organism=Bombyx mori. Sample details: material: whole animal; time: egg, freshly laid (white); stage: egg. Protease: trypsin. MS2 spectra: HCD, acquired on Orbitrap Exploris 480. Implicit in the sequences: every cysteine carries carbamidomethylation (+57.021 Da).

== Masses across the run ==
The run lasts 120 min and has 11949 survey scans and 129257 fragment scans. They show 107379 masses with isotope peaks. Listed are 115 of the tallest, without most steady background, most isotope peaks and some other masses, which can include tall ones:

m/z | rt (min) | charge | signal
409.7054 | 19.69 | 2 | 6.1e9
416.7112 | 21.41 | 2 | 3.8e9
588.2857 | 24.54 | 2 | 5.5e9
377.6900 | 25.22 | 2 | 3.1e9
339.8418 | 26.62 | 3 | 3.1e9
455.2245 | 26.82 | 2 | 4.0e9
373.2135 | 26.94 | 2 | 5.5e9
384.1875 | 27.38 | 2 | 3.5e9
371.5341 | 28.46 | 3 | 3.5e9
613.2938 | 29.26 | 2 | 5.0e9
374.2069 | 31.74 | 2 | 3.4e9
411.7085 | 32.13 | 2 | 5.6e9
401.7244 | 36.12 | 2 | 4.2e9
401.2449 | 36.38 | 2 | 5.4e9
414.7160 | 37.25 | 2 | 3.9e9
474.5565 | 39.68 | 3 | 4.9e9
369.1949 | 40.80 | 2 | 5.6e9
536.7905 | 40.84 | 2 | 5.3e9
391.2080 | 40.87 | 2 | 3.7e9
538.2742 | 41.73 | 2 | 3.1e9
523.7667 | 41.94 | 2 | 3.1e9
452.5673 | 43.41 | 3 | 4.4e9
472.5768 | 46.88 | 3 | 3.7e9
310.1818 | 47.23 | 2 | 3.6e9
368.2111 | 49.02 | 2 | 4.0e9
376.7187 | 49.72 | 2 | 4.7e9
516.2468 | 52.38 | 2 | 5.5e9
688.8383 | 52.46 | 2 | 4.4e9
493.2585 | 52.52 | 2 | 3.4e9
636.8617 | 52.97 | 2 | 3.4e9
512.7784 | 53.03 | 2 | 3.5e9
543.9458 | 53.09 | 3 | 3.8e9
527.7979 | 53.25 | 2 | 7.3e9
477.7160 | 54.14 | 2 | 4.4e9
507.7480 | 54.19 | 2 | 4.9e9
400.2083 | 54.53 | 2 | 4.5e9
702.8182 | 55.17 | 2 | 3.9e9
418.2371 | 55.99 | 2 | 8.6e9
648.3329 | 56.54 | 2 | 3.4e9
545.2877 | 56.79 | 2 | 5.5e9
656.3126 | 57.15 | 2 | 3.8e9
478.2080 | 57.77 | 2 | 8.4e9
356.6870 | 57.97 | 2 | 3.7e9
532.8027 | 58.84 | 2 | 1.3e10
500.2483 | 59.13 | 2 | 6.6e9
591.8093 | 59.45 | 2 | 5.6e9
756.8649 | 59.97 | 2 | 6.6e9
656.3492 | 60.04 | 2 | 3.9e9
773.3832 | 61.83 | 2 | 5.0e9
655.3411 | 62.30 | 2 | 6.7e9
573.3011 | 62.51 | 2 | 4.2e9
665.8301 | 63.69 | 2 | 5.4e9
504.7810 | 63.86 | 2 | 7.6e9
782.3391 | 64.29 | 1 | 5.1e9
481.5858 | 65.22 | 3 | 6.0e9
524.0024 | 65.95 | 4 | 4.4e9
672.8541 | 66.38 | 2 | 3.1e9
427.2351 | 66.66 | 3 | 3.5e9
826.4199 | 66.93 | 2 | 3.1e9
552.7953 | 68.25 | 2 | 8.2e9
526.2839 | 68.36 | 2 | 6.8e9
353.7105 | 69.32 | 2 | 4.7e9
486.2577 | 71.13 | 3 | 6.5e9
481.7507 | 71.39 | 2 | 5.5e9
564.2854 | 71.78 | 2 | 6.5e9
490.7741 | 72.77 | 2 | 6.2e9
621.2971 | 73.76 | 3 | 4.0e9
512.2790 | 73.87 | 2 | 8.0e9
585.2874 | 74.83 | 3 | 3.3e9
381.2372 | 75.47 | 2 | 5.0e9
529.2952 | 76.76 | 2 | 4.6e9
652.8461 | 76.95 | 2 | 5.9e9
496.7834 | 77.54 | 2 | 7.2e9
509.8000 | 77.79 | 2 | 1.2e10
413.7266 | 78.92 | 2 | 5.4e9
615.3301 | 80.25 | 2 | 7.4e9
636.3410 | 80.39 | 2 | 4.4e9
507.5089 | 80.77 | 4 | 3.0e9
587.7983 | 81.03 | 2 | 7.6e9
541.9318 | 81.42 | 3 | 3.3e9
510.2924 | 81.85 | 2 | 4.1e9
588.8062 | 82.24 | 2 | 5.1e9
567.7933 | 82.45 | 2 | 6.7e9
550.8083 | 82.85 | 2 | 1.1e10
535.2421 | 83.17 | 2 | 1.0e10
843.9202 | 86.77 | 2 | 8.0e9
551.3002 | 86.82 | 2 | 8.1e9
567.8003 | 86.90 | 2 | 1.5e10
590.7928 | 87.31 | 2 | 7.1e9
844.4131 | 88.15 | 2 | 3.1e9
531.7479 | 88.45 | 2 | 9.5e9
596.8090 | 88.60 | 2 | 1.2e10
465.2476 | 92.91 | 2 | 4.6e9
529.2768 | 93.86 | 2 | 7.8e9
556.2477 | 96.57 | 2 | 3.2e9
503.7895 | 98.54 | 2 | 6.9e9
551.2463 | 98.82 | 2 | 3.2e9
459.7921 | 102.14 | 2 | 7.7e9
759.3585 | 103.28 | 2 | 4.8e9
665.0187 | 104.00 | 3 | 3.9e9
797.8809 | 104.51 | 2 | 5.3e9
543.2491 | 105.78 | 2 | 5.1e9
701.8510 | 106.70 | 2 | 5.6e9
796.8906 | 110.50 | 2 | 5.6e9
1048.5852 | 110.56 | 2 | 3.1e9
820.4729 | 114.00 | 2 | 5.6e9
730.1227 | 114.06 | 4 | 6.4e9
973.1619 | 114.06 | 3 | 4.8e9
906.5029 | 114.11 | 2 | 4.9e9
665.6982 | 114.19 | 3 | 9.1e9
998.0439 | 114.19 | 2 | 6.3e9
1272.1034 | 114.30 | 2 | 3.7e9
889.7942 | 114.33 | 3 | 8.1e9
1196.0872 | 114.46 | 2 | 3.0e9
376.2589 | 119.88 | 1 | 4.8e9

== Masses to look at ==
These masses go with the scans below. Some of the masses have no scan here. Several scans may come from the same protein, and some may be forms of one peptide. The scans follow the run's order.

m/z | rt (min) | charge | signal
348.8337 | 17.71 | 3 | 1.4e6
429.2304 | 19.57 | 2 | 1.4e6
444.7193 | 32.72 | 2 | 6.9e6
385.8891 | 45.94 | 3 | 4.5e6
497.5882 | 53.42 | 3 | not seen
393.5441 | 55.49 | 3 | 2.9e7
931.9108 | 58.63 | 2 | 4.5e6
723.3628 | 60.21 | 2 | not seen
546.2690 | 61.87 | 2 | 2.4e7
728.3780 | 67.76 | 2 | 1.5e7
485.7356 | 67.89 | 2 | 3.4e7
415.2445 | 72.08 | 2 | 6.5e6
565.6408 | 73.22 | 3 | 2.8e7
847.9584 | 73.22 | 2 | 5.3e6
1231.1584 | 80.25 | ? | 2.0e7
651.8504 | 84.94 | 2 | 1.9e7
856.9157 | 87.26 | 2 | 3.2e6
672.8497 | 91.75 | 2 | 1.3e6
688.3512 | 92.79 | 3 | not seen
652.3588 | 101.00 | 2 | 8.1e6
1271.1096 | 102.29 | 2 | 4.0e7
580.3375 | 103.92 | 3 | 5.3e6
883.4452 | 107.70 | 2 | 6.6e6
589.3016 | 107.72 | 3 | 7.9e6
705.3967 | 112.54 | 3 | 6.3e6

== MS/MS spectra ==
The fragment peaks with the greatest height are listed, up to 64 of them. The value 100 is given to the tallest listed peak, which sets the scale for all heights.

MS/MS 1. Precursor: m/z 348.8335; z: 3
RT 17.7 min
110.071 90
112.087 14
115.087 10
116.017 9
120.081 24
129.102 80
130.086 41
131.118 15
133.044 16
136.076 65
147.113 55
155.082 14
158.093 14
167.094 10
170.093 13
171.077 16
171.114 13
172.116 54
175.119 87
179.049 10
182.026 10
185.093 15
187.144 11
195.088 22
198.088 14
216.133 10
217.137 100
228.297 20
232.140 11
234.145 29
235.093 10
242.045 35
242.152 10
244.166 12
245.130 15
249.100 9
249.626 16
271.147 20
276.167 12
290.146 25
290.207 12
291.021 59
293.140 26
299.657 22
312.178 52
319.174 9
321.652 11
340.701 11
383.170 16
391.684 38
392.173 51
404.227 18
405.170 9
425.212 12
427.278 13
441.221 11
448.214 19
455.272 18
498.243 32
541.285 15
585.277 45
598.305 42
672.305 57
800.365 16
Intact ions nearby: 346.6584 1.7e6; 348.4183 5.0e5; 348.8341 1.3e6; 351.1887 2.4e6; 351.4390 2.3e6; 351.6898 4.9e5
Assigned peaks: y1+ at 175.119; y2+ at 312.178; y3+ at 441.221; y4+ at 498.243; y4++ at 249.626; y5+ at 585.277; y5++ at 293.140; y6+ at 672.305; y7+ at 800.365; b2+ at 245.130; y1-NH3+ at 158.093; y7-H2O++ at 391.684; y7-NH3++ at 392.173; a2+ at 217.137; int IQ at 242.152; imm H at 110.071; imm R-NH3 at 112.087
Match: MIQSSGEHR
Estimated confidence: 99%
Other possibilities: none in contention
Source protein: Aspartate--tRNA ligase, cytoplasmic (A0A8R2M3E1)

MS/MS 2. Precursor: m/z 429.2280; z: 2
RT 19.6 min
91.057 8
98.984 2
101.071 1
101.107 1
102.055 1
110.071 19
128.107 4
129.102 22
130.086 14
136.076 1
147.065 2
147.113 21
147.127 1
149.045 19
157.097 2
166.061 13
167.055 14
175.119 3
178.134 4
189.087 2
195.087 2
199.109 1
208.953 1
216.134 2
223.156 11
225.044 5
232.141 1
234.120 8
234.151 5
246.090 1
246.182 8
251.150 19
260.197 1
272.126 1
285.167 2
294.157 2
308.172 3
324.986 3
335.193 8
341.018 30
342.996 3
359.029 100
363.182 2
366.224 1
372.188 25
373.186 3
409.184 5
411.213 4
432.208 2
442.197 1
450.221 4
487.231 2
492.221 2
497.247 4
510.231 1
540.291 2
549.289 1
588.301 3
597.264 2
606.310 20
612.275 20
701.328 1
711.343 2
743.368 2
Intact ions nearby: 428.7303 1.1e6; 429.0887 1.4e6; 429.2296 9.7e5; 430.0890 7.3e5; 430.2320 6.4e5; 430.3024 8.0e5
Assigned peaks: y1+ at 147.113; y3+ at 335.193; y4+ at 450.221; y5+ at 549.289; y6+ at 606.310; y7+ at 743.368; y7++ at 372.188; b2+ at 251.150; b3+ at 308.172; y1-H2O+ at 129.102; y1-NH3+ at 130.086; y2-H2O+ at 216.134; y4-H2O+ at 432.208; y6-H2O+ at 588.301; y7-H2O++ at 363.182; a2+ at 223.156; int GVD at 272.126; int HGV at 294.157; int HGVD at 409.184; imm K at 101.107; imm H at 110.071
Match: LHGVDTSK via the M+1 peak
Estimated confidence: 90%
Other possibilities: none in contention
Source protein: Aspartate--tRNA ligase, cytoplasmic (A0A8R2M3E1)

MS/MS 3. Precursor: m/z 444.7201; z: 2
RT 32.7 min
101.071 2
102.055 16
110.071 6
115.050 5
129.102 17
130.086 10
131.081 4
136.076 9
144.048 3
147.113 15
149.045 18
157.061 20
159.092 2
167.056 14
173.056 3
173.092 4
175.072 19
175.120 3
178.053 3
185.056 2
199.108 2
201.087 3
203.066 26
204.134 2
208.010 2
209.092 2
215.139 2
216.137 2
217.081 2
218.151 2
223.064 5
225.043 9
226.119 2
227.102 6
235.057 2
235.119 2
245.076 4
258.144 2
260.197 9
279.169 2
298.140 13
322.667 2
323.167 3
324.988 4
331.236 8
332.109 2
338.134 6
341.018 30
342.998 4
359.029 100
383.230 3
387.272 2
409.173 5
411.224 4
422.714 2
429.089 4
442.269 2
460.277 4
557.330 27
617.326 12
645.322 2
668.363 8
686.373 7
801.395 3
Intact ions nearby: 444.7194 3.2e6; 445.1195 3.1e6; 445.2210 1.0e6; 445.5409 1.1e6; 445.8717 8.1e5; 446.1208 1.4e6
Assigned peaks: y1+ at 147.113; y2+ at 260.197; y3+ at 331.236; y4+ at 460.277; y5+ at 557.330; y5++ at 279.169; y6+ at 686.373; y7+ at 801.395; b2+ at 203.066; b3+ at 332.109; y1-H2O+ at 129.102; y1-NH3+ at 130.086; y4-H2O+ at 442.269; y6-H2O+ at 668.363; b2-H2O+ at 185.056; a2+ at 175.072; int PEA at 298.140; int PEAL at 411.224; imm E at 102.055
Match: SDEPEALK
Estimated confidence: 99%
Other possibilities: none in contention
Source protein: Aspartate--tRNA ligase, cytoplasmic (A0A8R2M3E1)

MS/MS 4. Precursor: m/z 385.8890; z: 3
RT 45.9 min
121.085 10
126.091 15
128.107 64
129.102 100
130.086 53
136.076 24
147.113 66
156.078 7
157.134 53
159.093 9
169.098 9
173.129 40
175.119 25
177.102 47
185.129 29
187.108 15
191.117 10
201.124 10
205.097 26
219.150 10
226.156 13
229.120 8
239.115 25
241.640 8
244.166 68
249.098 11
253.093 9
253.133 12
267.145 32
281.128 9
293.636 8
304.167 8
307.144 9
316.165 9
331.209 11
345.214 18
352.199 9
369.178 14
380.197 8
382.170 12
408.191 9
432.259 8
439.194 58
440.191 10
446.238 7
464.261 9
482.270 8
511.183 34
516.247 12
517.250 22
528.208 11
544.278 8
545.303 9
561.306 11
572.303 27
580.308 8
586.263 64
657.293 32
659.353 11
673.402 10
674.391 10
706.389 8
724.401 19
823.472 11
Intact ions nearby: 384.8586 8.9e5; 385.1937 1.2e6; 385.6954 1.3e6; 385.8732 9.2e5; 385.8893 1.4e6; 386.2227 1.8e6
Assigned peaks: y1+ at 147.113; y2+ at 244.166; y3+ at 345.214; y4+ at 482.270; y4++ at 241.640; y6+ at 724.401; y7+ at 823.472; b4+ at 432.259; b5+ at 561.306; b6+ at 674.391; y1-H2O+ at 129.102; y1-NH3+ at 130.086; y2-H2O+ at 226.156; y4-H2O+ at 464.261; y6-H2O+ at 706.389; b2-NH3+ at 169.098; b3-NH3+ at 316.165; b5-NH3+ at 544.278; int GFV at 304.167; int IHT at 352.199
Match: KGFVEIHTPK
Estimated confidence: 99%
Other possibilities: none in contention
Source protein: Aspartate--tRNA ligase, cytoplasmic (A0A8R2M3E1)

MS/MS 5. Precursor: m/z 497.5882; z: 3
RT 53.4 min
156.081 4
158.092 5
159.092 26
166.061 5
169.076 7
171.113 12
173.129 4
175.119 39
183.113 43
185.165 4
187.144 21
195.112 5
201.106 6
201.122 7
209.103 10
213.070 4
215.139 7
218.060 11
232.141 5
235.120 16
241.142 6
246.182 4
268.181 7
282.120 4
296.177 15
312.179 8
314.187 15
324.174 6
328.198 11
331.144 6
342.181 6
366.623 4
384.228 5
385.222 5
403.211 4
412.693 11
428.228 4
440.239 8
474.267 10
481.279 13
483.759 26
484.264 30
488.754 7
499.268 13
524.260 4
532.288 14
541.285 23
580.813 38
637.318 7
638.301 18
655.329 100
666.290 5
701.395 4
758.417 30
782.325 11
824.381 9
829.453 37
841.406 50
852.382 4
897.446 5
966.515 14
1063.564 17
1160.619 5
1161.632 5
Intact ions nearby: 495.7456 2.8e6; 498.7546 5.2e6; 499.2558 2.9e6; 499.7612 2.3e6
Assigned peaks: y1+ at 175.119; y4+ at 474.267; y7+ at 701.395; y8+ at 758.417; y9+ at 829.453; y10+ at 966.515; y10++ at 483.759; y11+ at 1063.564; y11++ at 532.288; y12+ at 1160.619; y12++ at 580.813; b2+ at 171.113; b3+ at 331.144; y1-NH3+ at 158.092; int PPHA at 403.211; y10++ isotope at 484.264; y12+ isotope at 1161.632
Match: LGCPPHAGGGIGLER
Estimated confidence: 99%
Other possibilities: none in contention
Source protein: Aspartate--tRNA ligase, cytoplasmic (A0A8R2M3E1)

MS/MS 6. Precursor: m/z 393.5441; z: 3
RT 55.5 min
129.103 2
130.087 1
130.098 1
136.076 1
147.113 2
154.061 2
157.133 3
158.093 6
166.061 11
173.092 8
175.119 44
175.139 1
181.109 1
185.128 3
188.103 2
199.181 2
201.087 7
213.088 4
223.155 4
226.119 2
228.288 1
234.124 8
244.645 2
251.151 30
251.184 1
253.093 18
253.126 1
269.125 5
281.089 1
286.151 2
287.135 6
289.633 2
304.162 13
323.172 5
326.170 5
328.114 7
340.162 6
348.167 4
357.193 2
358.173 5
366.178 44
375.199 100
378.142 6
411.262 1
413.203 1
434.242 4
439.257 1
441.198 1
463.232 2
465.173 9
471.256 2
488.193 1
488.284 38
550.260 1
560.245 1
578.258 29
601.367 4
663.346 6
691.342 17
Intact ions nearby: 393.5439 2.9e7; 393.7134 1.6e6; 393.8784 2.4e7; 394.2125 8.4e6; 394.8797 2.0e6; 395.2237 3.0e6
Assigned peaks: y1+ at 175.119; y2+ at 304.162; y3+ at 375.199; y3++ at 188.103; y4+ at 488.284; y4++ at 244.645; y5+ at 601.367; b2+ at 251.151; b3+ at 366.178; b4+ at 463.232; b5+ at 578.258; b5++ at 289.633; b6+ at 691.342; y1-NH3+ at 158.093; y2-H2O+ at 286.151; y2-NH3+ at 287.135; y3-NH3+ at 358.173; y4-NH3+ at 471.256; b3-H2O+ at 348.167; b5-H2O+ at 560.245; a2+ at 223.155; a5+ at 550.260; a6+ at 663.346; int LA-CO at 157.133; int AE-CO at 173.092; int LA at 185.128; int AE at 201.087; int DP at 213.088; int HD at 253.093; int PDL at 326.170; int DPD at 328.114; int PDLL at 439.257; int DPDL at 441.198; int HDPD at 465.173
Match: IHDPDLLAER
Estimated confidence: 99%
Other possibilities: none in contention
Source protein: Aspartate--tRNA ligase, cytoplasmic (A0A8R2M3E1)

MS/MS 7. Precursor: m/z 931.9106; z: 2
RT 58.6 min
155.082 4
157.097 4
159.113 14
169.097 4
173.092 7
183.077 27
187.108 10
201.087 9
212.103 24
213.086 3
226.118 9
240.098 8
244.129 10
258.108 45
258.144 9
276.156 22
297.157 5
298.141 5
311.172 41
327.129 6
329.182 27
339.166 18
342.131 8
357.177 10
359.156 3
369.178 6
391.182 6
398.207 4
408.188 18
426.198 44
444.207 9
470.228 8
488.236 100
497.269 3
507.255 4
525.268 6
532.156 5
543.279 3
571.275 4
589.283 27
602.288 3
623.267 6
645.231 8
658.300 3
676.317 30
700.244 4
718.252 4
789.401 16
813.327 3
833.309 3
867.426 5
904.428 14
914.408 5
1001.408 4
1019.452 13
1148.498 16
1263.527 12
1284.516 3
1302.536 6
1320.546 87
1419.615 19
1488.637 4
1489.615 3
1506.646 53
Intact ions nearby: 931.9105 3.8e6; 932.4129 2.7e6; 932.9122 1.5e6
Assigned peaks: y2+ at 276.156; y3+ at 391.182; y4+ at 488.236; y5+ at 589.283; y6+ at 676.317; y7+ at 789.401; y8+ at 904.428; y9+ at 1019.452; y10+ at 1148.498; y11+ at 1263.527; y12+ at 1320.546; y13+ at 1419.615; y14+ at 1506.646; b2+ at 201.087; b3+ at 258.108; b4+ at 357.177; b5+ at 444.207; b6+ at 543.279; y2-H2O+ at 258.144; y4-H2O+ at 470.228; y5-H2O+ at 571.275; y6-H2O+ at 658.300; y12-H2O+ at 1302.536; y14-H2O+ at 1488.637; y14-NH3+ at 1489.615; b2-H2O+ at 183.077; b3-H2O+ at 240.098; b4-H2O+ at 339.166; b5-H2O+ at 426.198; b6-H2O+ at 525.268; a2+ at 173.092; a4+ at 329.182; int GV at 157.097; int VS-CO at 159.113; int VS-H2O at 169.097; int VS at 187.108; int PD at 213.086; int GVS-H2O at 226.118; int GVS at 244.129; int PDE at 342.131; int SVGD at 359.156
Match: EAGVSVGDEDDLSTPDEK
Estimated confidence: 99%
Other possibilities: none in contention
Source protein: Aspartate--tRNA ligase, cytoplasmic (A0A8R2M3E1)

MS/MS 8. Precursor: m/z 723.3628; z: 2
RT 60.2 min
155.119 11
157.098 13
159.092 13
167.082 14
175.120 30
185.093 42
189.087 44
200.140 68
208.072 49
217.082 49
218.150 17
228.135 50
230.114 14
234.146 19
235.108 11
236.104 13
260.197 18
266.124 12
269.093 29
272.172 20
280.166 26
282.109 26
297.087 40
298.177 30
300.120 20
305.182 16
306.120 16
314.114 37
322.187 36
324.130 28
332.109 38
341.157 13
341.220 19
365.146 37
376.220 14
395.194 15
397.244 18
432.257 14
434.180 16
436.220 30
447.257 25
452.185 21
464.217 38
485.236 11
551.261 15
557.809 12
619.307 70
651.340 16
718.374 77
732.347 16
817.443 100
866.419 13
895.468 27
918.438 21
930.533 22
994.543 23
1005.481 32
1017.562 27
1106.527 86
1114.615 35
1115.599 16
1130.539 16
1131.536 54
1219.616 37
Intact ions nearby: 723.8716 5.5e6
Assigned peaks: y2+ at 234.146; y3+ at 305.182; y4+ at 376.220; y5+ at 447.257; y7+ at 619.307; y8+ at 718.374; y9+ at 817.443; y10+ at 930.533; y11+ at 1017.562; y12+ at 1114.615; y12++ at 557.809; b2+ at 217.082; b3+ at 332.109; b9-H2O+ at 866.419; a2+ at 189.087; int AAS at 230.114; int PSI-H2O at 280.166; int DPS-H2O at 282.109; int PSI at 298.177; int DPS at 300.120; int PSIV at 397.244
Match: SEDPSIVVGDAAASK
Estimated confidence: 99%
Other possibilities: none in contention
Source protein: Aspartate--tRNA ligase, cytoplasmic (A0A8R2M3E1)

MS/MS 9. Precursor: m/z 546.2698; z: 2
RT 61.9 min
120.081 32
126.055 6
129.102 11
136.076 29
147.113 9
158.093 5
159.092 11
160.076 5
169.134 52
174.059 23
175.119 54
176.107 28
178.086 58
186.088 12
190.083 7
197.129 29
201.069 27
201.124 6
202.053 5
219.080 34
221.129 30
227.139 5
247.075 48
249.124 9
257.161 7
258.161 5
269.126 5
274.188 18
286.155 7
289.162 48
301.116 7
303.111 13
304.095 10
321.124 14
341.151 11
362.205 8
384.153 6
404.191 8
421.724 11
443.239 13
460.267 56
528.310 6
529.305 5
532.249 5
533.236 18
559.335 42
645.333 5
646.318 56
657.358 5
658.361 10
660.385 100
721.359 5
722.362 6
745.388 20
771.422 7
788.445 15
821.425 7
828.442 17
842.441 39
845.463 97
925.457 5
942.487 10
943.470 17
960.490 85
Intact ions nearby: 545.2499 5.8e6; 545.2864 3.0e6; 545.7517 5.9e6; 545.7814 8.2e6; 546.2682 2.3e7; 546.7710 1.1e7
Assigned peaks: y1+ at 175.119; y2+ at 274.188; y3+ at 460.267; y4+ at 559.335; y5+ at 660.385; y6+ at 788.445; y7+ at 845.463; y8+ at 960.490; b2+ at 247.075; b3+ at 304.095; y1-NH3+ at 158.093; y2-NH3+ at 257.161; y3-NH3+ at 443.239; y6-NH3+ at 771.422; y7-NH3+ at 828.442; y8-H2O+ at 942.487; y8-NH3+ at 943.470; a2+ at 219.080; int GQ at 186.088; int TV at 201.124; int VW-CO at 258.161; int VW at 286.155; int DGQ at 301.116; imm W at 159.092
Match: MDGQTVWVR
Estimated confidence: 99%
Other possibilities: none in contention
Source protein: Aspartate--tRNA ligase, cytoplasmic (A0A8R2M3E1)

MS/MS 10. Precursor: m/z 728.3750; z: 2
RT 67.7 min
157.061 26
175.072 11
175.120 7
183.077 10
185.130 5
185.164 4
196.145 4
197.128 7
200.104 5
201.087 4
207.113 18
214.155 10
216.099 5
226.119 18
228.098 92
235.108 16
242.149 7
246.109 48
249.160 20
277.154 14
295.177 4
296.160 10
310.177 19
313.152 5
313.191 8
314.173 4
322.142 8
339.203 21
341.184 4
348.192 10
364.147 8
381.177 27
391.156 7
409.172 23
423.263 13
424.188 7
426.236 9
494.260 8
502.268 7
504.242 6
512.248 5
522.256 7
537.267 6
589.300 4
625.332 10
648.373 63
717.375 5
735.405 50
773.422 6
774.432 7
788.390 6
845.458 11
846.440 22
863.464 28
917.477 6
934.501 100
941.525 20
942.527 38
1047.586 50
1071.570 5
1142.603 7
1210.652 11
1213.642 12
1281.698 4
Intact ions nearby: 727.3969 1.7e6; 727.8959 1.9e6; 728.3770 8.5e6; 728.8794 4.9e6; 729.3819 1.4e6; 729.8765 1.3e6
Assigned peaks: y2+ at 310.177; y3+ at 423.263; y5+ at 648.373; y6+ at 735.405; y7+ at 863.464; y8+ at 934.501; y9+ at 1047.586; y10+ at 1210.652; y11+ at 1281.698; b2+ at 175.072; b3+ at 246.109; b4+ at 409.172; b5+ at 522.256; y7-H2O+ at 845.458; y7-NH3+ at 846.440; y8-NH3+ at 917.477; b2-H2O+ at 157.061; b3-H2O+ at 228.098; b5-H2O+ at 504.242; a4+ at 381.177; a5+ at 494.260; int LA at 185.130; int AQ at 200.104; int AY-CO at 207.113; int QL-CO at 214.155; int QS at 216.099; int PQ at 226.119; int AY at 235.108; int QL at 242.149; int YL-CO at 249.160; int YL at 277.154; int QSP at 313.152; int SAY at 322.142; int PQL at 339.203; int AYL at 348.192; int SPQL at 426.236; int PQLY at 502.268
Match: SSAYLAQSPQLYK
Estimated confidence: 99%
Other possibilities: none in contention
Source protein: Aspartate--tRNA ligase, cytoplasmic (A0A8R2M3E1)

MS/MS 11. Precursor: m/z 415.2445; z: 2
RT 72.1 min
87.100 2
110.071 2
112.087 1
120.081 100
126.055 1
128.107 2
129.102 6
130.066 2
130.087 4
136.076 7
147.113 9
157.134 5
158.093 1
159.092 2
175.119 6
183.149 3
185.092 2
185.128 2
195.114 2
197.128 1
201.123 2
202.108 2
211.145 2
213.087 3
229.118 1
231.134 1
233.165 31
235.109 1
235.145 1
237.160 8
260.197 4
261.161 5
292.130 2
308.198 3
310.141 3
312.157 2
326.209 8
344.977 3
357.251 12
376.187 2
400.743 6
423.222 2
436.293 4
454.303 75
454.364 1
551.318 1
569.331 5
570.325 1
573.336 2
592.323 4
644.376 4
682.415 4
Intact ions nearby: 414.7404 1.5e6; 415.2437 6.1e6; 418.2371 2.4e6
Assigned peaks: y1+ at 147.113; y2+ at 260.197; y3+ at 357.251; y4+ at 454.303; y5+ at 569.331; y6+ at 682.415; b2+ at 261.161; b3+ at 376.187; y1-H2O+ at 129.102; y1-NH3+ at 130.087; y4-H2O+ at 436.293; y5-H2O+ at 551.318; a2+ at 233.165; int PL-CO at 183.149; int DP-CO at 185.092; int PP at 195.114; int LD-CO at 201.123; int PL at 211.145; int DP at 213.087; int LD at 229.118; int PPL at 308.198; int DPP at 310.141; int LDPP at 423.222; imm F at 120.081
Match: FLDPPLK
Estimated confidence: 99%
Other possibilities: none in contention
Source protein: Aspartate--tRNA ligase, cytoplasmic (A0A8R2M3E1)

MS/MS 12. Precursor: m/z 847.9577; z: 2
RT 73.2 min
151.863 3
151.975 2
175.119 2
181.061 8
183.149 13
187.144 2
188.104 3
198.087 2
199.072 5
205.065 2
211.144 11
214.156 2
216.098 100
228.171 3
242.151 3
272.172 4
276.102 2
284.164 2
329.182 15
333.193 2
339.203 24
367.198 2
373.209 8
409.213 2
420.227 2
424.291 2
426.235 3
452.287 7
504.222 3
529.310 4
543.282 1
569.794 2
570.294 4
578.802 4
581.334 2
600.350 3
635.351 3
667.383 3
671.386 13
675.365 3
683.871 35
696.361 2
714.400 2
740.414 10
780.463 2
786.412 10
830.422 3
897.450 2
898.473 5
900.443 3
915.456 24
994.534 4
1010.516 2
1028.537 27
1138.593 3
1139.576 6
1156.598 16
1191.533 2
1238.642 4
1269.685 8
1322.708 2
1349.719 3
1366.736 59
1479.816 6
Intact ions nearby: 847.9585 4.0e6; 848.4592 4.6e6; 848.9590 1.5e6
Assigned peaks: y3+ at 373.209; y4+ at 529.310; y5+ at 600.350; y6+ at 671.386; y7+ at 786.412; y8+ at 915.456; y9+ at 1028.537; y10+ at 1156.598; y10++ at 578.802; y11+ at 1269.685; y11++ at 635.351; y12+ at 1366.736; y12++ at 683.871; y13+ at 1479.816; y13++ at 740.414; b2+ at 216.098; b3+ at 329.182; b4+ at 426.235; b6+ at 667.383; b7+ at 780.463; b12+ at 1322.708; y8-H2O+ at 897.450; y10-H2O+ at 1138.593; y10-NH3+ at 1139.576; y10-H2O++ at 569.794; y10-NH3++ at 570.294; y12-NH3+ at 1349.719; y12-NH3++ at 675.365; b2-H2O+ at 198.087; b2-NH3+ at 199.072; b4-NH3+ at 409.213; a2+ at 188.104; int LP-CO at 183.149; int LP at 211.144; int QL-CO at 214.156; int QL at 242.151; int QLP at 339.203; int QLPL at 452.287; int PLQIE at 581.334; int PLQIED at 696.361
Match: SQLPLQIEDAARPEK
Estimated confidence: 99%
Other possibilities: none in contention
Source protein: Aspartate--tRNA ligase, cytoplasmic (A0A8R2M3E1)

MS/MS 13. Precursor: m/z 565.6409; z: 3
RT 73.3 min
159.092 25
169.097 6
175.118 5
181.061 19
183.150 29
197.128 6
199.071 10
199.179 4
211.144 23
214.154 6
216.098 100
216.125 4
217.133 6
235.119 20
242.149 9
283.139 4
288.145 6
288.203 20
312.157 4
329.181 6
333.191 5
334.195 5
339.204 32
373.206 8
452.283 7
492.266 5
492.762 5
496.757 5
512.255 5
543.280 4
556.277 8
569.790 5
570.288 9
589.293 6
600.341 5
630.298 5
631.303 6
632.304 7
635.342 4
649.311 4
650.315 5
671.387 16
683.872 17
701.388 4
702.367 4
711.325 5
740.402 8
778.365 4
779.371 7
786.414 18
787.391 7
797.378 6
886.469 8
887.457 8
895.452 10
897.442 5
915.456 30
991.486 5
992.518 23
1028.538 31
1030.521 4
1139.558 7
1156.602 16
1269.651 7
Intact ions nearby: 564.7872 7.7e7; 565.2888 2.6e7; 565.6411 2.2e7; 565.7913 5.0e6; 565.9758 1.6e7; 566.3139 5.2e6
Same neutral mass as scan 12, in a different charge state and at about the same time. The peaks in common include that scan's y6+, y7+, y8+, y9+, y10+, y11++, y12++ and y13++.
Assigned peaks: y3+ at 373.206; y5+ at 600.341; y6+ at 671.387; y7+ at 786.414; y8+ at 915.456; y9+ at 1028.538; y10+ at 1156.602; y11++ at 635.342; y12++ at 683.872; y13++ at 740.402; b2+ at 216.098; b3+ at 329.181; y8-H2O+ at 897.442; y10-NH3+ at 1139.558; y10-H2O++ at 569.790; y10-NH3++ at 570.288; b2-NH3+ at 199.071; b3-NH3+ at 312.157; b13-H2O++ at 701.388; int LP-CO at 183.150; int LP at 211.144; int QL-CO at 214.154; int QL at 242.149; int QLP at 339.204
Match: SQLPLQIEDAARPEK
Estimated confidence: 99%
Other possibilities: none in contention
Source protein: Aspartate--tRNA ligase, cytoplasmic (A0A8R2M3E1)

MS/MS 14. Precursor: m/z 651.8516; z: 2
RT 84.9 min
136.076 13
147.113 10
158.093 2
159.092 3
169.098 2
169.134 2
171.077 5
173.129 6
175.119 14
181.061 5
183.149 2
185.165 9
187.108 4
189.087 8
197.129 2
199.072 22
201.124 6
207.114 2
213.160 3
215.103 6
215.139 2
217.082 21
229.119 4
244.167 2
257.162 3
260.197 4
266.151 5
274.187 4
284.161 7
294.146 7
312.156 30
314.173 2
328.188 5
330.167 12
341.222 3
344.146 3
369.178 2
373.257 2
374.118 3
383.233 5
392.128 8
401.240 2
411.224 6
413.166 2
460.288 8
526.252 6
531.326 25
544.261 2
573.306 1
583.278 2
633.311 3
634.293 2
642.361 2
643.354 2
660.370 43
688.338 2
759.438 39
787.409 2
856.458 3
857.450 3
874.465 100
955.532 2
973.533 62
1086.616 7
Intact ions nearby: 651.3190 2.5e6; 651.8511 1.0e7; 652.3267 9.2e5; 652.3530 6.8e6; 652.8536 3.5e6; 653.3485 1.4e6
Assigned peaks: y1+ at 175.119; y2+ at 274.187; y3+ at 373.257; y4+ at 460.288; y5+ at 531.326; y6+ at 660.370; y7+ at 759.438; y8+ at 874.465; y9+ at 973.533; y10+ at 1086.616; b2+ at 217.082; b3+ at 330.167; b5+ at 544.261; y1-NH3+ at 158.093; y2-NH3+ at 257.162; y6-H2O+ at 642.361; y8-H2O+ at 856.458; b2-H2O+ at 199.072; b3-H2O+ at 312.156; b4-H2O+ at 411.224; b5-H2O+ at 526.252; a2+ at 189.087; int SV-H2O at 169.098; int SI-CO at 173.129; int IV-CO at 185.165; int SV at 187.108; int SI at 201.124; int IV at 213.160; int VD at 215.103; int VE at 229.119; int VDV at 314.173; int IVD at 328.188; int DVE at 344.146
Match: ESIVDVEASVVR
Estimated confidence: 99%
Other possibilities: none in contention
Source protein: Aspartate--tRNA ligase, cytoplasmic (A0A8R2M3E1)

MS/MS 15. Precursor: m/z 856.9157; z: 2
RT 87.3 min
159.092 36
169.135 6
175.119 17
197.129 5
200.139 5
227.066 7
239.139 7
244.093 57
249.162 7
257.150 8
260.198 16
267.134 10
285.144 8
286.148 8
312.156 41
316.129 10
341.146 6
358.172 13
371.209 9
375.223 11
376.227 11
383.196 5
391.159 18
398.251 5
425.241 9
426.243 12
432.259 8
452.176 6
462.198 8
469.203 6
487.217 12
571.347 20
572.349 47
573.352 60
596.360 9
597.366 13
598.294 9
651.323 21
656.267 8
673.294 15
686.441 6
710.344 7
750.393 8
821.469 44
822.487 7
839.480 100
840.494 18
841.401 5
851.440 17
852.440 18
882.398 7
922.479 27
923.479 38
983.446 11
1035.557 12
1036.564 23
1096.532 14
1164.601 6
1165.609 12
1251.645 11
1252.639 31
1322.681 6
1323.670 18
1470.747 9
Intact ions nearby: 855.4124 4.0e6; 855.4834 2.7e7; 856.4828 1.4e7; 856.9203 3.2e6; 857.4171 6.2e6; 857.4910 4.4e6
Assigned peaks: y1+ at 175.119; y5+ at 651.323; y6+ at 750.393; y7+ at 851.440; y8+ at 922.479; y9+ at 1035.557; y10+ at 1164.601; y11+ at 1251.645; y12+ at 1322.681; b2+ at 244.093; b3+ at 391.159; b4+ at 462.198; b2-NH3+ at 227.066; y7+ isotope at 852.440
Match: DQFASEIATVGQQYR
Estimated confidence: 99%
Other possibilities: none in contention
Source protein: Aspartate--tRNA ligase, cytoplasmic (A0A8R2M3E1)

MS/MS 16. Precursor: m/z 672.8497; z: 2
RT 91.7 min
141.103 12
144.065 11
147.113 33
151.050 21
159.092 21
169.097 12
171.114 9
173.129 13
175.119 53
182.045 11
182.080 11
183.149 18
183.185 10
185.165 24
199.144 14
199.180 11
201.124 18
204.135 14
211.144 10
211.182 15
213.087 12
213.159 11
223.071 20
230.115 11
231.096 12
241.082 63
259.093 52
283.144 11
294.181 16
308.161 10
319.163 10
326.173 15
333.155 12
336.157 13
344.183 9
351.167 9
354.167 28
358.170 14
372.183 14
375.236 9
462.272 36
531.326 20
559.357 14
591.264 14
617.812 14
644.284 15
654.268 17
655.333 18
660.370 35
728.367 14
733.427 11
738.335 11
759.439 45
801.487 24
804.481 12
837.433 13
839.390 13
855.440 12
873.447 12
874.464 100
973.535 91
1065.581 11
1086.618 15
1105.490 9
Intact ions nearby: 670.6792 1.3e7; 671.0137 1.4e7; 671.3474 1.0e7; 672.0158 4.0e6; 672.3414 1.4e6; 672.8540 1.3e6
Compared with scan 14, the neutral mass is about 42.00 Da heavier. The peaks in common include that scan's y1+, y5+, y6+, y7+, y8+, y9+ and y10+.
Assigned peaks: y1+ at 175.119; y5+ at 531.326; y6+ at 660.370; y7+ at 759.439; y8+ at 874.464; y9+ at 973.535; y10+ at 1086.618; b2+ at 259.093; b2-H2O+ at 241.082; b3-H2O+ at 354.167; a1+ at 144.065; a2+ at 231.096; a3+ at 344.183; int SI-CO at 173.129; int IV-CO at 185.165; int VV at 199.144; int SI at 201.124; int IV at 213.159
Match: [Acetyl]-ESIVDVEASVVR
Estimated confidence: 85%
Other possibilities: anything else, 15%
Source protein: Aspartate--tRNA ligase, cytoplasmic (A0A8R2M3E1)

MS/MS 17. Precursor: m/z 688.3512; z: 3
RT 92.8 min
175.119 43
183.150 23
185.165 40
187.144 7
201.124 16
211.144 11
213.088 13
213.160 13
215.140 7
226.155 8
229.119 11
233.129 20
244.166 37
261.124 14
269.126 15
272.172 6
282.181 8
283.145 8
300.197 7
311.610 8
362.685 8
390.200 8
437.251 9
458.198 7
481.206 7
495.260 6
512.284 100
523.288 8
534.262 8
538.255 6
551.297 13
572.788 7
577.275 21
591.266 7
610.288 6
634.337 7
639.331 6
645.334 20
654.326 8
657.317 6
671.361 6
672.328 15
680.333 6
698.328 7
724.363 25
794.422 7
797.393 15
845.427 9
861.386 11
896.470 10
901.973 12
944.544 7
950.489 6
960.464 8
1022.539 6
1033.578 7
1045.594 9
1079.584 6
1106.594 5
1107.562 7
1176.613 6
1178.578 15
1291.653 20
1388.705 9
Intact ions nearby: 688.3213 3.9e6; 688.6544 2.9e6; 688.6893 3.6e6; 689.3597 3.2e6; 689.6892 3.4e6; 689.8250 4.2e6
Assigned peaks: y2+ at 244.166; y5+ at 512.284; y7+ at 724.363; y7++ at 362.685; y15++ at 845.427; y16++ at 901.973; y17++ at 950.489; b2+ at 261.124; b8+ at 944.544; y2-H2O+ at 226.155; y5-NH3+ at 495.260; y6-NH3+ at 610.288; a2+ at 233.129; int PGN at 269.126; int PLA at 282.181; int PDPGN at 481.206
Match: YPLAVRPFYTMPDPGNPK
Estimated confidence: 90%
Other possibilities: none in contention
Source protein: Aspartate--tRNA ligase, cytoplasmic (A0A8R2M3E1)

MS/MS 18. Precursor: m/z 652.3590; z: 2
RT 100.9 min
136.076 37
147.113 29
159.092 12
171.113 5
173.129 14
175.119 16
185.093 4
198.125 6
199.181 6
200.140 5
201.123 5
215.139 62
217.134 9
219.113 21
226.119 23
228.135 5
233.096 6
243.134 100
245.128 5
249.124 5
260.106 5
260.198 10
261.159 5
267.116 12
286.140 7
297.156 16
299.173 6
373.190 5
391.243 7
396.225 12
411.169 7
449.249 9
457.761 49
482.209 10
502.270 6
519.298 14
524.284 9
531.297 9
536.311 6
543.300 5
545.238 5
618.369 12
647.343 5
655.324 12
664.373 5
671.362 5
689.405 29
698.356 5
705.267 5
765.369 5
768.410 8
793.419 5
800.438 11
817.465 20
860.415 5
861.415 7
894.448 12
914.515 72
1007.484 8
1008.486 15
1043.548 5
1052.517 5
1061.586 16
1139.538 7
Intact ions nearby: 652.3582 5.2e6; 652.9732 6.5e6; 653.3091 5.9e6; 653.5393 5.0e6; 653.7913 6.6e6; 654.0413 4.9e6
Assigned peaks: y1+ at 147.113; y2+ at 260.198; y3+ at 391.243; y4+ at 519.298; y5+ at 618.369; y6+ at 689.405; y7+ at 817.465; y8+ at 914.515; y8++ at 457.761; y9+ at 1061.586; y9++ at 531.297; b2+ at 243.134; y4-NH3+ at 502.270; y7-NH3+ at 800.438; y8-NH3++ at 449.249; a2+ at 215.139; int PQ-CO at 198.125; int VQ-CO at 200.140; int FP-CO at 217.134; int PQ at 226.119; int VQ at 228.135; int FP at 245.128; int QM at 260.106; int PQA at 297.156; int QAV at 299.173; int FPQ at 373.190; int PQAV at 396.225; int PQAVQ at 524.284; int PQAVQM at 655.324
Match: LEFPQAVQMLK
Estimated confidence: 99%
Other possibilities: none in contention
Source protein: Aspartate--tRNA ligase, cytoplasmic (A0A8R2M3E1)
Probable co-eluting peptide: LGDMQCLSSATEQFLEK/3 at m/z 652.97, with b2+ at 171.113; b3+ at 286.140; y4+ at 536.311; b5+ at 545.238; y5+ at 664.373

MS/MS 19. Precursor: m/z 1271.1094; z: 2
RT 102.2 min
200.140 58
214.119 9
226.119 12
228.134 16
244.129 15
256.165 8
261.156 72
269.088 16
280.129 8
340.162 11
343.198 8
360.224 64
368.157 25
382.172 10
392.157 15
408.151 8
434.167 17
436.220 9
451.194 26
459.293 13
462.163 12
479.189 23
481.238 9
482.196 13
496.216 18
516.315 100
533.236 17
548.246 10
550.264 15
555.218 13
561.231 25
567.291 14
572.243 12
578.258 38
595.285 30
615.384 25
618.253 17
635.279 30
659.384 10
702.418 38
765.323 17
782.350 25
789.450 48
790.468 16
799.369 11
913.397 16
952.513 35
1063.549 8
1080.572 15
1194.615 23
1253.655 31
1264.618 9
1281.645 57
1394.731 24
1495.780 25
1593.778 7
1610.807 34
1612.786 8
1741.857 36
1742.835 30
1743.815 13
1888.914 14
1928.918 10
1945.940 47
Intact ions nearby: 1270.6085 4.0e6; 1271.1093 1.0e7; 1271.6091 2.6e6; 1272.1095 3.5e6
Assigned peaks: no ion series assigned
Match: unidentified

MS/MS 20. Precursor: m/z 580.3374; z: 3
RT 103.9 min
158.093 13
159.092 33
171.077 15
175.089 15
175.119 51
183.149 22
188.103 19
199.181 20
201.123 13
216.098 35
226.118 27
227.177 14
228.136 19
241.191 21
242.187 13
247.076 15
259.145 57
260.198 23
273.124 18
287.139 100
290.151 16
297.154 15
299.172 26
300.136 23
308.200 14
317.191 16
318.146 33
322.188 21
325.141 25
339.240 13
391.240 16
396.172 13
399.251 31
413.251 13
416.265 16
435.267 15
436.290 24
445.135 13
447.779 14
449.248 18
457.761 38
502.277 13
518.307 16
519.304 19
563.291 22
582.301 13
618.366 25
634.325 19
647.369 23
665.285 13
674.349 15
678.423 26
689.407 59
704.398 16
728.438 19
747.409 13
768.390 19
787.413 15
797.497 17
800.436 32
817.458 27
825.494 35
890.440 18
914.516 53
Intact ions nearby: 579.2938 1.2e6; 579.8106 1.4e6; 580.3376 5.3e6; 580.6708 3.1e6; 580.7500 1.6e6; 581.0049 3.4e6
Compared with scan 18, this peptide measures about 435.29 Da heavier. Shared peaks include scan 18's y2+, y3+, y4+, y5+, y6+, y7+, y8+ and y8++. Shifted by that mass: scan 18's b2+ to 678.423 (b6+ here).
Assigned peaks: y2+ at 260.198; y3+ at 391.240; y4+ at 519.304; y5+ at 618.366; y6+ at 689.407; y7+ at 817.458; y8+ at 914.516; y8++ at 457.761; b3+ at 308.200; b4+ at 436.290; b6+ at 678.423; b7+ at 825.494; b7++ at 413.251; y2-H2O+ at 242.187; y4-NH3+ at 502.277; y7-NH3+ at 800.436; y8-NH3++ at 449.248; a7+ at 797.497; int QAV at 299.172; int PLK at 339.240; int PLKLEF at 728.438
Match: PPLKLEFPQAVQMLK
Estimated confidence: 99%
Other possibilities: none in contention
Source protein: Aspartate--tRNA ligase, cytoplasmic (A0A8R2M3E1)

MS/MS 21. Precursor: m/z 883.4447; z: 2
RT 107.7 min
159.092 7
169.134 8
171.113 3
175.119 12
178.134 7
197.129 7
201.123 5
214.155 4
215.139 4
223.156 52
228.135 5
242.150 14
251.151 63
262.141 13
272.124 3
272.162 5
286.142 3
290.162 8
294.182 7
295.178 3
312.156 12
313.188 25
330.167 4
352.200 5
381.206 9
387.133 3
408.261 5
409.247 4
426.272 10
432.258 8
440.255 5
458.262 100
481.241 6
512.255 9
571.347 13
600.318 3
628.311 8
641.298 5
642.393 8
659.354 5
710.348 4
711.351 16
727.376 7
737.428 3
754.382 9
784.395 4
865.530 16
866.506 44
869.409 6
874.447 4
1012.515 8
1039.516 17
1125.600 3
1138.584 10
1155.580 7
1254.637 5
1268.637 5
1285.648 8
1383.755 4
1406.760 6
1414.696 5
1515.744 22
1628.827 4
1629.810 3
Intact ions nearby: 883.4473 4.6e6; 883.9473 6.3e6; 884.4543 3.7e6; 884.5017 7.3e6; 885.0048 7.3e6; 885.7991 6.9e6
Assigned peaks: y2+ at 294.182; y4+ at 512.255; y5+ at 641.298; y6+ at 754.382; y7+ at 869.409; y9+ at 1039.516; y10+ at 1138.584; y11+ at 1285.648; y12+ at 1414.696; y13+ at 1515.744; y14+ at 1628.827; b2+ at 251.151; b3+ at 352.200; b4+ at 481.241; b5+ at 628.311; b6+ at 727.376; b7+ at 784.395; b9+ at 1012.515; b10+ at 1125.600; b11+ at 1254.637; y11-NH3+ at 1268.637; a2+ at 223.156; a5+ at 600.318; p-H2O++ at 874.447; int GL at 171.113; int LT-H2O at 197.129; int LT at 215.139; int GLD at 286.142
Match: HLTEFVGLDLEMSFK
Estimated confidence: 99%
Other possibilities: none in contention
Source protein: Aspartate--tRNA ligase, cytoplasmic (A0A8R2M3E1)

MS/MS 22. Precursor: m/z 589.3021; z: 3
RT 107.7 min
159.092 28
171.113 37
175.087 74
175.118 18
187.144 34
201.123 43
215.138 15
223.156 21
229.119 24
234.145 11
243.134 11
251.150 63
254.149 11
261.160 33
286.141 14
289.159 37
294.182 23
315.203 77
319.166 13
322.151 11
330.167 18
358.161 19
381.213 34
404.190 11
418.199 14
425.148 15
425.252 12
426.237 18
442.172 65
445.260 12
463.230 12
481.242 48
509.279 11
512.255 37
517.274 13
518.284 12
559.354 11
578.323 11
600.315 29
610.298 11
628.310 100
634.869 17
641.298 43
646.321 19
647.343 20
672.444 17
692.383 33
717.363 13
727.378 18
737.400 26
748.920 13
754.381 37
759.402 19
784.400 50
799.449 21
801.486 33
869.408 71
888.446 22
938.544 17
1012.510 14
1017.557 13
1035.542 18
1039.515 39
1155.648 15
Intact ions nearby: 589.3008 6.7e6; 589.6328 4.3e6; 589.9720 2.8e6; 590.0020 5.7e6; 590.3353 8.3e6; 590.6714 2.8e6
The same neutral mass as scan 21, at another charge and at about the same time. The peaks in common include that scan's b7+, b9+, y2+, y4+, y5+, y6+, y7+ and y9+.
Assigned peaks: y2+ at 294.182; y3+ at 381.213; y4+ at 512.255; y5+ at 641.298; y6+ at 754.381; y7+ at 869.408; y9+ at 1039.515; b2+ at 251.150; b4+ at 481.242; b5+ at 628.310; b6+ at 727.378; b7+ at 784.400; b9+ at 1012.510; b4-H2O+ at 463.230; b5-H2O+ at 610.298; a2+ at 223.156; a5+ at 600.315; int GLD at 286.141; int DLE at 358.161
Match: HLTEFVGLDLEMSFK
Estimated confidence: 99%
Other possibilities: none in contention
Source protein: Aspartate--tRNA ligase, cytoplasmic (A0A8R2M3E1)

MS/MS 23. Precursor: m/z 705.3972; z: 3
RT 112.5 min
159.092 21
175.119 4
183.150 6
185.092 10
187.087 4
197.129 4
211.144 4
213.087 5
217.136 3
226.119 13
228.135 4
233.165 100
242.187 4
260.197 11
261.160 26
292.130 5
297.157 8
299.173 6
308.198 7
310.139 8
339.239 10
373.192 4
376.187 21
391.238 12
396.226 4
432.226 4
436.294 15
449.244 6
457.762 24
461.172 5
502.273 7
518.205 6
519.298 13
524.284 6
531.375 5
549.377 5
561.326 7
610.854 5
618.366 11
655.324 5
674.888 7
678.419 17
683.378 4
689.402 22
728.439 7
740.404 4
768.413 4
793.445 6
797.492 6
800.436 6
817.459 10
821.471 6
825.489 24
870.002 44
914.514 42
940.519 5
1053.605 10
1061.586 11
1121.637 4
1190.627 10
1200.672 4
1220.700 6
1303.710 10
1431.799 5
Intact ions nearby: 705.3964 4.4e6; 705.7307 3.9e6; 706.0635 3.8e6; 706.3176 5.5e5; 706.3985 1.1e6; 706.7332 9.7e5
Compared with scan 20, the neutral mass is about 375.18 Da heavier. Shared peaks include scan 20's y2+, y3+, y4+, y5+, y6+, y7+, y8+ and y8++. Moved by the same mass: that scan's b3+ to 683.378 (b6+ here), b6+ to 1053.605 (b9+ here), b7+ to 1200.672 (b10+ here).
Assigned peaks: y2+ at 260.197; y3+ at 391.238; y4+ at 519.298; y5+ at 618.366; y6+ at 689.402; y7+ at 817.459; y8+ at 914.514; y8++ at 457.762; y9+ at 1061.586; y10+ at 1190.627; y11+ at 1303.710; y12+ at 1431.799; y14++ at 821.471; y15++ at 870.002; b2+ at 261.160; b3+ at 376.187; b6+ at 683.378; b9+ at 1053.605; b10+ at 1200.672; y2-H2O+ at 242.187; y4-NH3+ at 502.273; y7-NH3+ at 800.436; y8-NH3++ at 449.244; b13-NH3++ at 740.404; a2+ at 233.165; int PL-CO at 183.150; int DP-CO at 185.092; int PL at 211.144; int DP at 213.087; int PQ at 226.119; int VQ at 228.135; int PQA at 297.157; int QAV at 299.173; int PPL at 308.198; int DPP at 310.139; int PLK at 339.239; int QML at 373.192; int PQAV at 396.226; int PPLK at 436.294; int PQAVQ at 524.284; int PPLKL at 549.377; int PQAVQM at 655.324; int PPLKLE at 678.419; int PLKLEF at 728.439
Match: FLDPPLKLEFPQAVQMLK
Estimated confidence: 99%
Other possibilities: none in contention
Source protein: Aspartate--tRNA ligase, cytoplasmic (A0A8R2M3E1)

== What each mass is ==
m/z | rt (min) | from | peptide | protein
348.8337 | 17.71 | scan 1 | MIQSSGEHR | Aspartate--tRNA ligase, cytoplasmic (A0A8R2M3E1)
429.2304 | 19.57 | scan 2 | LHGVDTSK via the M+1 peak | Aspartate--tRNA ligase, cytoplasmic (A0A8R2M3E1)
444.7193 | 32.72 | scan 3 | SDEPEALK | Aspartate--tRNA ligase, cytoplasmic (A0A8R2M3E1)
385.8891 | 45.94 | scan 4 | KGFVEIHTPK | Aspartate--tRNA ligase, cytoplasmic (A0A8R2M3E1)
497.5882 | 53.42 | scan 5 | LGCPPHAGGGIGLER | Aspartate--tRNA ligase, cytoplasmic (A0A8R2M3E1)
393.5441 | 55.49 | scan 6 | IHDPDLLAER | Aspartate--tRNA ligase, cytoplasmic (A0A8R2M3E1)
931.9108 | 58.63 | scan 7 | EAGVSVGDEDDLSTPDEK | Aspartate--tRNA ligase, cytoplasmic (A0A8R2M3E1)
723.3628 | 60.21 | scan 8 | SEDPSIVVGDAAASK | Aspartate--tRNA ligase, cytoplasmic (A0A8R2M3E1)
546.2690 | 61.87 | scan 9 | MDGQTVWVR | Aspartate--tRNA ligase, cytoplasmic (A0A8R2M3E1)
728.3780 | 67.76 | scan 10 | SSAYLAQSPQLYK | Aspartate--tRNA ligase, cytoplasmic (A0A8R2M3E1)
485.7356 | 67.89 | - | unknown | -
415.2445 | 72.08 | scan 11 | FLDPPLK | Aspartate--tRNA ligase, cytoplasmic (A0A8R2M3E1)
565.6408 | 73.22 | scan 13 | SQLPLQIEDAARPEK | Aspartate--tRNA ligase, cytoplasmic (A0A8R2M3E1)
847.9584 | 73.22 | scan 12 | SQLPLQIEDAARPEK | Aspartate--tRNA ligase, cytoplasmic (A0A8R2M3E1)
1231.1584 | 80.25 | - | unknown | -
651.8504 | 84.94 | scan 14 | ESIVDVEASVVR | Aspartate--tRNA ligase, cytoplasmic (A0A8R2M3E1)
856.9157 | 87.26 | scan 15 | DQFASEIATVGQQYR | Aspartate--tRNA ligase, cytoplasmic (A0A8R2M3E1)
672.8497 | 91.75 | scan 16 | [Acetyl]-ESIVDVEASVVR | Aspartate--tRNA ligase, cytoplasmic (A0A8R2M3E1)
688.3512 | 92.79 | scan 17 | YPLAVRPFYTMPDPGNPK | Aspartate--tRNA ligase, cytoplasmic (A0A8R2M3E1)
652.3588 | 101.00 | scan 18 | LEFPQAVQMLK | Aspartate--tRNA ligase, cytoplasmic (A0A8R2M3E1)
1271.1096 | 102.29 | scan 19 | unknown | -
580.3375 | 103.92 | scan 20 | PPLKLEFPQAVQMLK | Aspartate--tRNA ligase, cytoplasmic (A0A8R2M3E1)
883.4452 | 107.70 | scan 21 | HLTEFVGLDLEMSFK | Aspartate--tRNA ligase, cytoplasmic (A0A8R2M3E1)
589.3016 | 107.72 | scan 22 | HLTEFVGLDLEMSFK | Aspartate--tRNA ligase, cytoplasmic (A0A8R2M3E1)
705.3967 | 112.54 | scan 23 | FLDPPLKLEFPQAVQMLK | Aspartate--tRNA ligase, cytoplasmic (A0A8R2M3E1)

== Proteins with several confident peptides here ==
- Scans 1, 2, 3, 4, 5, 6, 7, 8, 9, 10, 11, 12, 13, 14, 15, 16, 17, 18, 20, 21, 22 and 23: 19 peptides of Aspartate--tRNA ligase, cytoplasmic (A0A8R2M3E1). These scans cover residues 4-18, 62-70, 84-92, 142-153, 181-203, 245-254, 274-286, 314-328, 351-365, 371-406, 426-443, 464-473, 476-483 and 493-507 of its 533 residues.